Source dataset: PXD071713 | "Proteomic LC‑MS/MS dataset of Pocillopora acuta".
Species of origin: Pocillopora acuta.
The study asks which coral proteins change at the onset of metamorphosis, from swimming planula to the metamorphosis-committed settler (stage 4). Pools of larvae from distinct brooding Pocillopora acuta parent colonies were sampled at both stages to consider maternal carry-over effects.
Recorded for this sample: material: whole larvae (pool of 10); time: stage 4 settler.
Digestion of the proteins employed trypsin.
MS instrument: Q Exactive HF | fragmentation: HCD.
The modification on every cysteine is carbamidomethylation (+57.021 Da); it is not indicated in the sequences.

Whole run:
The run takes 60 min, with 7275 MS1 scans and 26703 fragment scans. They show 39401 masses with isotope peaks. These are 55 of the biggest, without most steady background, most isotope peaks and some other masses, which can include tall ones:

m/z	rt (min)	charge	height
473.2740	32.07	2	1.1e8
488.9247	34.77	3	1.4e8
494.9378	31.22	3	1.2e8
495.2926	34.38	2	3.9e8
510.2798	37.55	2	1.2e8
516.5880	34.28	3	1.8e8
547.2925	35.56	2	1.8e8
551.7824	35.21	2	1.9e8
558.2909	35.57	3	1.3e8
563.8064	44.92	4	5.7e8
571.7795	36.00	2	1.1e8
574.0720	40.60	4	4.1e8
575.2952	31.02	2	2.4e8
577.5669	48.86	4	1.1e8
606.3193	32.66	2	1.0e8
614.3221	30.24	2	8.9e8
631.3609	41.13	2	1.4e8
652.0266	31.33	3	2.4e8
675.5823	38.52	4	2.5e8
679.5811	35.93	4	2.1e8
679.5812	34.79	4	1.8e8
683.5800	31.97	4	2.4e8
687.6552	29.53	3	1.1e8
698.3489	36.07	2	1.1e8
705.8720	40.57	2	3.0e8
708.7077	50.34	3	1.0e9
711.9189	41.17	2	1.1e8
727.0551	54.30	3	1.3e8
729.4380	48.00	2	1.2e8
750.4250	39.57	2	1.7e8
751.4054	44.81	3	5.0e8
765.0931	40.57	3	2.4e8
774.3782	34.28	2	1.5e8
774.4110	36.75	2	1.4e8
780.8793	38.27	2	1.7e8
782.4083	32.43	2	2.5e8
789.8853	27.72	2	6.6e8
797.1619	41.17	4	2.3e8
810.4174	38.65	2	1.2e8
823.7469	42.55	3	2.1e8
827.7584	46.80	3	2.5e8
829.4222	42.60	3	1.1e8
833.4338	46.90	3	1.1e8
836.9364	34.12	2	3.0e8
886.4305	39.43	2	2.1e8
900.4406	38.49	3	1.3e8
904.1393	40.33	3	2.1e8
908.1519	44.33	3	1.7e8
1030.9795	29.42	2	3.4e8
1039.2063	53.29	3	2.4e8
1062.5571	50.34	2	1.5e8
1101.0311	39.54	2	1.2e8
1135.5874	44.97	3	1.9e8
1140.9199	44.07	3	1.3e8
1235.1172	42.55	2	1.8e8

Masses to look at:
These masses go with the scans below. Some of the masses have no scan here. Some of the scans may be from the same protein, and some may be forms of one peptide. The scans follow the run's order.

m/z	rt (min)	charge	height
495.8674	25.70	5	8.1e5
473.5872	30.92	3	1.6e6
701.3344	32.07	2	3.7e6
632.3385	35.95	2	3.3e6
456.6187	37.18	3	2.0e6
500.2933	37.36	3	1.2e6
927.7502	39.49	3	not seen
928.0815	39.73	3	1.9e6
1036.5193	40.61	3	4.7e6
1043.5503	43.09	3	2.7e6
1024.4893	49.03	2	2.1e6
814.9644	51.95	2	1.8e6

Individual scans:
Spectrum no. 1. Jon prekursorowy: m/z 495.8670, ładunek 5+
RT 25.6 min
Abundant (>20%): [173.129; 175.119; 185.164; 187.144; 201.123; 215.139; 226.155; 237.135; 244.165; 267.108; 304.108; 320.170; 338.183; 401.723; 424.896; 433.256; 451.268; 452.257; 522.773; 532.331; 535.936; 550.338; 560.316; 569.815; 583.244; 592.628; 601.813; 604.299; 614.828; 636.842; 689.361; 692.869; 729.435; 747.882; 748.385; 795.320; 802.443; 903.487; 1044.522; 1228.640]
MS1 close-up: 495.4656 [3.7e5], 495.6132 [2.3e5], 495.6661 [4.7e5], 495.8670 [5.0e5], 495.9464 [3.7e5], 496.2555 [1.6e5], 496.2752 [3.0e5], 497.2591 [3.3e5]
Annotated peaks: 560.316 y4; 689.361 y5 +E; 802.443 y6 +L; 401.723 y6++; 903.487 y7 +T; 452.257 y7++; 1228.640 y10 +PDI; 614.828 y10++; 747.882 y12++ +HE; 604.299 y15+++ +STQ; 237.135 b2 +VH; 338.183 b3 +T; 451.268 b4 +I; 550.338 b5 +V; 320.170 b3-H2O; 433.256 b4-H2O; 532.331 b5-H2O; 173.129 int IS-CO; 187.144 int TI-CO; 201.123 int IS; 215.139 int TI; 267.108 int HE; 748.385 y12++ 13C
Top candidate: VHTIVISTQHEPDITLEEQRK isolated at M+2
Confidence: almost certain
From: S-adenosylmethionine synthase (PMEA_00007449, A0AAU9WM91, Pocillopora meandrina)

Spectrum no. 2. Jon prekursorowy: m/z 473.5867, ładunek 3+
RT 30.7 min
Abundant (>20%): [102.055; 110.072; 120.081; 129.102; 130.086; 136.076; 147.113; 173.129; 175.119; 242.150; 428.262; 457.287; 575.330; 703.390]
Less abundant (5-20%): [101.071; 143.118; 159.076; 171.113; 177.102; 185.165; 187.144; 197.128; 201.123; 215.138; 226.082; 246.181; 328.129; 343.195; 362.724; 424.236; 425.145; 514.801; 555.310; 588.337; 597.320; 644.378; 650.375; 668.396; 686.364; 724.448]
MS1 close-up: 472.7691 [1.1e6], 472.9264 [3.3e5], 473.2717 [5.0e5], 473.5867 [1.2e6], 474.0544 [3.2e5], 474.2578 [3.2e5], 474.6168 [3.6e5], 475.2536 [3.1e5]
Annotated peaks: 147.113 y1 +K; 246.181 y2 +V; 644.378 y6; 457.287 y8++ +LR; 514.801 y9++ +D; 588.337 y10++ +F; 129.102 y1-H2O; 130.086 y1-NH3; 226.082 b2-H2O; 102.055 a1; 120.081 imm(F)
Top candidate: ENFDLRPGMIVK
Confidence: almost certain
From: S-adenosylmethionine synthase (PMEA_00007449, A0AAU9WM91, Pocillopora meandrina)

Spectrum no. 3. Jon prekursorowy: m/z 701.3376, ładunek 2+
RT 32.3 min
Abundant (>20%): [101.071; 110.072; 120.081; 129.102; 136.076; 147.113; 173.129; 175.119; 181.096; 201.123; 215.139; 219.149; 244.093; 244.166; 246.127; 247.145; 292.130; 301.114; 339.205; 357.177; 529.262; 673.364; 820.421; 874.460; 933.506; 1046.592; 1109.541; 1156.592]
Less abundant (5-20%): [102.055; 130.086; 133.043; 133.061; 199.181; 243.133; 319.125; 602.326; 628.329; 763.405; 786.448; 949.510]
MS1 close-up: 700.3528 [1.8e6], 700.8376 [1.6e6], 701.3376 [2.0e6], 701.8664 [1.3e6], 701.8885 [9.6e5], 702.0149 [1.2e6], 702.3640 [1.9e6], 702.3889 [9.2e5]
Annotated peaks: 175.119 y1 +R; 602.326 y5; 673.364 y6 +A; 786.448 y7 +L; 949.510 y8 +Y; 1109.541 y9 +C; 292.130 b2 +YQ; 101.071 imm(Q); 102.055 imm(E); 133.043 imm(C(cam)); 136.076 imm(Y)
Top candidate: YQCYLAALENR isolated at M+1
Confidence: almost certain
From: SH3 domain-containing protein (pdam_00005876, A0A3M6TBF1, Pocillopora damicornis)

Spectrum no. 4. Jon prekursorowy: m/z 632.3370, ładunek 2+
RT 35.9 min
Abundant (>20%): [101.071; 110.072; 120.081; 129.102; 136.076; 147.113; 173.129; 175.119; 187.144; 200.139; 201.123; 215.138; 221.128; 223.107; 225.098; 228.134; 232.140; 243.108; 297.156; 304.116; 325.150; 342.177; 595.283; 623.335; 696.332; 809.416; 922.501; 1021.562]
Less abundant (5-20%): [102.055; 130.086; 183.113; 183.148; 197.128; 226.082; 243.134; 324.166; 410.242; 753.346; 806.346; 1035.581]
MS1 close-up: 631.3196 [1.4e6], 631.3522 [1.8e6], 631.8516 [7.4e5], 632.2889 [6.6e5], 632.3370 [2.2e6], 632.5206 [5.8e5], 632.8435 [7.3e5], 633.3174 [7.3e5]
Annotated peaks: 175.119 y1 +R; 232.140 y2 +G; 595.283 y5 +FTD; 696.332 y6 +T; 809.416 y7 +L; 922.501 y8 +L; 1021.562 y9 +V; 243.108 b2 +QN; 342.177 b3 +V; 225.098 b2-H2O; 226.082 b2-NH3; 324.166 b3-H2O; 325.150 b3-NH3; 101.071 a1; 623.335 precursor-H2O++; 187.144 int LT-CO; 197.128 int LT-H2O; 215.138 int LT; 120.081 imm(F)
Top candidate: QNVLLTFTDGR
Confidence: almost certain
From: VWFA domain-containing protein (pdam_00003962, A0A3M6TE45, Pocillopora damicornis)

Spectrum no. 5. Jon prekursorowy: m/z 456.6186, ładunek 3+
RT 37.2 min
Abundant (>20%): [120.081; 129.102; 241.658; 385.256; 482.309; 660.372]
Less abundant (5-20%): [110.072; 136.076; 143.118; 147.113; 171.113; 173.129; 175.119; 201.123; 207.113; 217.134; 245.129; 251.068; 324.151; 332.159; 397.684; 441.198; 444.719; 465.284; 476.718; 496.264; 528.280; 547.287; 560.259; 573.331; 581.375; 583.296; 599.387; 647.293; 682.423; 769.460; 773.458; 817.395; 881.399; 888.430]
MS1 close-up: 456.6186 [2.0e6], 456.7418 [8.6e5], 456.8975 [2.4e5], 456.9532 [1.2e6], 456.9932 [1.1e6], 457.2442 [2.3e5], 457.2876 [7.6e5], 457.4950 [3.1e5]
Annotated peaks: 175.119 y1 +R; 385.256 y3 +PL; 482.309 y4 +P; 241.658 y4++; 581.375 y5 +V; 682.423 y6 +T; 465.284 y4-NH3; 769.460 b7-H2O; 173.129 int SL-CO; 201.123 int SL; 217.134 int PF-CO; 245.129 int PF; 332.159 int PFS; 120.081 imm(F)
Top candidate: IKPFSLTVPPLR
Confidence: almost certain
From: VWFA domain-containing protein (pdam_00003962, A0A3M6TE45, Pocillopora damicornis)
Likely interfering peptide: VGFKDIIVASFSHM[Oxidation]TR [z=4] - 547.287 b5; 560.259 y4; 647.293 y5; 660.372 b6; 773.458 b7; 881.399 y7

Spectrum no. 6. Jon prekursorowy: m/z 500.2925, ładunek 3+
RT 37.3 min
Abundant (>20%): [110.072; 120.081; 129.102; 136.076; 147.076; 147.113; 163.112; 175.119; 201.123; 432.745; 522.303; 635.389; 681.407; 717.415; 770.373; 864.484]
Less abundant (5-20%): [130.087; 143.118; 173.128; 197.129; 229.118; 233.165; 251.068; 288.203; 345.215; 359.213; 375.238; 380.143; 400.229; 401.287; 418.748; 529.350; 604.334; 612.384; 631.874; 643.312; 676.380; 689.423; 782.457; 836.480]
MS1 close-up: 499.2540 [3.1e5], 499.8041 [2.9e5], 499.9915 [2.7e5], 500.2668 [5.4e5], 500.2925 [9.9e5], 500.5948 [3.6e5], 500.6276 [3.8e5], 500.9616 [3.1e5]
Annotated peaks: 175.119 y1 +R; 288.203 y2 +I; 375.238 y3 +S; 522.303 y4 +F; 635.389 y5 +I; 782.457 y6 +F; 631.874 y11++; 681.407 y12++ +V; 604.334 b6; 717.415 b7 +L; 359.213 b7++; 864.484 b8 +F; 432.745 b8++; 689.423 a7; 173.128 int SI-CO; 201.123 int SI; 110.072 imm(H); 120.081 imm(F)
Top candidate: HVRPGGLFIFSIR
Confidence: almost certain
From: Methyltransferase domain-containing protein (pdam_00001632, A0A3M6U528, Pocillopora damicornis)

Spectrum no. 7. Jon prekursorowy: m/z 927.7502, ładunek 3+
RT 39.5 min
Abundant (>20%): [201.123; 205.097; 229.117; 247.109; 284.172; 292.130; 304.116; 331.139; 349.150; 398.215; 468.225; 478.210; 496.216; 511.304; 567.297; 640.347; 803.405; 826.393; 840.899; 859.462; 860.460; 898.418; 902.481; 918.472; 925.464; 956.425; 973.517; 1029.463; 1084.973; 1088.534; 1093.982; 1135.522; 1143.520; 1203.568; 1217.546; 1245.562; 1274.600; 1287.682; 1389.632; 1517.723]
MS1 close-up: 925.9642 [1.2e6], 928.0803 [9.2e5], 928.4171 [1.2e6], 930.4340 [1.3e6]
Annotated peaks: 284.172 y2 +HK; 398.215 y3 +N; 511.304 y4 +L; 640.347 y5 +E; 803.405 y6 +Y; 902.481 y7 +V; 973.517 y8 +A; 1088.534 y9 +D; 1203.568 y10 +D; 1274.600 y11 +A; 1389.632 y12 +D; 1517.723 y13 +K; 840.899 y14++ +Y; 898.418 y15++ +D; 1029.463 y17++ +FD; 1093.982 y18++ +E; 1143.520 y19++ +V; 1245.562 y21++ +GF; 292.130 b3 +SGF; 349.150 b4 +G; 496.216 b5 +F; 1084.973 y18-H2O++; 331.139 b4-H2O; 478.210 b5-H2O; 468.225 a5; 201.123 int VE-CO; 205.097 int GF; 229.117 int VE
Top candidate: SGFGFVEFDDYKDADDAVYELNHK
Confidence: almost certain
From: RRM domain-containing protein (PMEA_00016888, A0AAU9VS21, Pocillopora meandrina)

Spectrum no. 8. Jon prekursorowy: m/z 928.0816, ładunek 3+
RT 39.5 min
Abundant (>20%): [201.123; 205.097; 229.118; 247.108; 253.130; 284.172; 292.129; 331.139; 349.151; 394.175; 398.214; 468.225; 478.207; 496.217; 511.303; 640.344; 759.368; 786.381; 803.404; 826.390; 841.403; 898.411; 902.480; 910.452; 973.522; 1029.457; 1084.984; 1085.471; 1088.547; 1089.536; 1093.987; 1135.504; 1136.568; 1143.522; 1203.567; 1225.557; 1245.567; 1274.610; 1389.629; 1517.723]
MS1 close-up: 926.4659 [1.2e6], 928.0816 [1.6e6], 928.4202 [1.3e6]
Annotated peaks: 284.172 y2 +HK; 398.214 y3 +N; 511.303 y4 +L; 640.344 y5 +E; 803.404 y6 +Y; 902.480 y7 +V; 973.522 y8 +A; 1088.547 y9 +D; 1203.567 y10 +D; 1274.610 y11 +A; 1389.629 y12 +D; 1517.723 y13 +K; 759.368 y13++; 898.411 y15++ +DY; 1029.457 y17++ +FD; 1093.987 y18++ +E; 1143.522 y19++ +V; 1245.567 y21++ +GF; 292.129 b3 +SGF; 349.151 b4 +G; 496.217 b5 +F; 786.381 y6-NH3; 1084.984 y18-H2O++; 1085.471 y18-NH3++; 331.139 b4-H2O; 478.207 b5-H2O; 468.225 a5; 201.123 int VE-CO; 205.097 int GF; 229.118 int VE
Top candidate: SGFGFVEFDDYKDADDAVYELNHK isolated at M+1
Confidence: almost certain
From: RRM domain-containing protein (PMEA_00016888, A0AAU9VS21, Pocillopora meandrina)

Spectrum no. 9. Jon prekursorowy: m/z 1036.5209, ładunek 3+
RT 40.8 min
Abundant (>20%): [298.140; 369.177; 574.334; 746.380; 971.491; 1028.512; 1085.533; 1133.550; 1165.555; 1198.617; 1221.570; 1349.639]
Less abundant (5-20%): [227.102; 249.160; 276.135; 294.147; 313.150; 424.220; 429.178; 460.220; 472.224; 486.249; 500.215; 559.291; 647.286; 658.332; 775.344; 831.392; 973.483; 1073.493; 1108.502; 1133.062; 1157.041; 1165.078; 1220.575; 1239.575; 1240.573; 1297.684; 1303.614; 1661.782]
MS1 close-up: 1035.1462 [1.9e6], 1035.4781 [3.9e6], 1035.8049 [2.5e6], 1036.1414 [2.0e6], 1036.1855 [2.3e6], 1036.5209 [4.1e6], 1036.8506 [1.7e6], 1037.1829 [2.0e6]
Annotated peaks: 574.334 y6; 746.380 y8 +GD; 971.491 y10 +PQ; 486.249 y10++; 1028.512 y11 +G; 1085.533 y12 +G; 1198.617 y13 +I; 1297.684 y14 +V; 1108.502 b9; 1221.570 b10 +L; 1349.639 b11 +Q; 1661.782 b15; 831.392 b15++; 249.160 a2; 276.135 int GAF; 313.150 int QPS; 460.220 int PSGAF; 559.291 int PSGAFV
Top candidate: YLDDSTIYHLQPSGAFVIGGPQGDAGLTGR isolated at M+2
Confidence: highly likely
From: S-adenosylmethionine synthase (PMEA_00007449, A0AAU9WM91, Pocillopora meandrina)

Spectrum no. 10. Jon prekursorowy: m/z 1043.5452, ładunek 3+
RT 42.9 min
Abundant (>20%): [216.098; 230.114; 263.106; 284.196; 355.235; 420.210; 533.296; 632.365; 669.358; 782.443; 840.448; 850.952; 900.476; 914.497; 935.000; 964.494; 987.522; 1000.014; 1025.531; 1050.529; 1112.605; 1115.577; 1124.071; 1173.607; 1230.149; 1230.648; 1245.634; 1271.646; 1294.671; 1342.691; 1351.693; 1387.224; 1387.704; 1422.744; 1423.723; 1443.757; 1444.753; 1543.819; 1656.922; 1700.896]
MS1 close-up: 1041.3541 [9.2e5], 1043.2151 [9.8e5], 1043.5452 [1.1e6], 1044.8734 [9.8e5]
Annotated peaks: 420.210 y4; 533.296 y5 +I; 632.365 y6 +V; 964.494 y19++; 1000.014 y20++ +A; 1050.529 y21++ +T; 1124.071 y22++ +F; 1173.607 y23++ +V; 1230.149 y24++ +I; 1351.693 y26++ +DQ; 284.196 b3 +ALV; 355.235 b4 +A; 669.358 b7 +ADQ; 782.443 b8 +I; 1443.757 b15; 1342.691 y26-H2O++; 1112.605 b11-NH3; 1230.648 y24++ 13C; 1444.753 b15 13C
Top candidate: ALVAADQIVFTAEGGDRPDASNVVVVITDGK isolated at M+1
Confidence: highly likely
From: VWFA domain-containing protein (pdam_00003962, A0A3M6TE45, Pocillopora damicornis)

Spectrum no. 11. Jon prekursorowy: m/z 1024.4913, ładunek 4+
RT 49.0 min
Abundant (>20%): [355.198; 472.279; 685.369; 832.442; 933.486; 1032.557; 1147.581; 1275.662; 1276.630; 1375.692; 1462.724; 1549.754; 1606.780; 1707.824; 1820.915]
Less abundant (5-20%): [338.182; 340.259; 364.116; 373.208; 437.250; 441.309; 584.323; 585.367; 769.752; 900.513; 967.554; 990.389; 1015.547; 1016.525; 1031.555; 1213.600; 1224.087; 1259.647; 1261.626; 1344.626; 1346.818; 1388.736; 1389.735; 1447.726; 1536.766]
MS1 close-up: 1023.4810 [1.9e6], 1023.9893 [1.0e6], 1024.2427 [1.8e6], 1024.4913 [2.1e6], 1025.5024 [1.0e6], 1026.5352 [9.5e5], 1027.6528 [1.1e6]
Annotated peaks: no ion series assigned
Top candidate: unidentified

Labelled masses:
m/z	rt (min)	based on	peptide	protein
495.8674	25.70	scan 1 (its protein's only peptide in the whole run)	VHTIVISTQHEPDITLEEQRK isolated at M+2	S-adenosylmethionine synthase (A0AAU9WM91) (rests on one peptide)
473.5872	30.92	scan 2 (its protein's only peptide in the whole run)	ENFDLRPGMIVK	S-adenosylmethionine synthase (A0AAU9WM91) (rests on one peptide)
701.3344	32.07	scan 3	YQCYLAALENR isolated at M+1	SH3 domain-containing protein (A0A3M6TBF1)
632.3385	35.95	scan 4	QNVLLTFTDGR	VWFA domain-containing protein (A0A3M6TE45)
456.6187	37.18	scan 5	IKPFSLTVPPLR	VWFA domain-containing protein (A0A3M6TE45)
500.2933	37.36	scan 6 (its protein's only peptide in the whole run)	HVRPGGLFIFSIR	Methyltransferase domain-containing protein (A0A3M6U528) (rests on one peptide)
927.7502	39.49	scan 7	SGFGFVEFDDYKDADDAVYELNHK	RRM domain-containing protein (A0AAU9VS21)
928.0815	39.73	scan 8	SGFGFVEFDDYKDADDAVYELNHK isolated at M+1	RRM domain-containing protein (A0AAU9VS21)
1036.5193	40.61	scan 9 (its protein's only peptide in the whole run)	YLDDSTIYHLQPSGAFVIGGPQGDAGLTGR isolated at M+2	S-adenosylmethionine synthase (A0AAU9WM91) (rests on one peptide)
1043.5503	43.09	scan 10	ALVAADQIVFTAEGGDRPDASNVVVVITDGK isolated at M+1	VWFA domain-containing protein (A0A3M6TE45)
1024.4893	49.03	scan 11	no label	-
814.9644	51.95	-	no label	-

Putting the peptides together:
- Scans 1, 2 and 9: 3 peptides of S-adenosylmethionine synthase (PMEA_00007449, A0AAU9WM91, Pocillopora meandrina). These scans cover residues 216-236, 251-280 and 367-378 of its 412 residues.
- Scans 4, 5 and 10: 3 peptides of VWFA domain-containing protein (pdam_00003962, A0A3M6TE45, Pocillopora damicornis). These scans cover residues 1081-1091, 1098-1109 and 1315-1345 of its 1417 residues.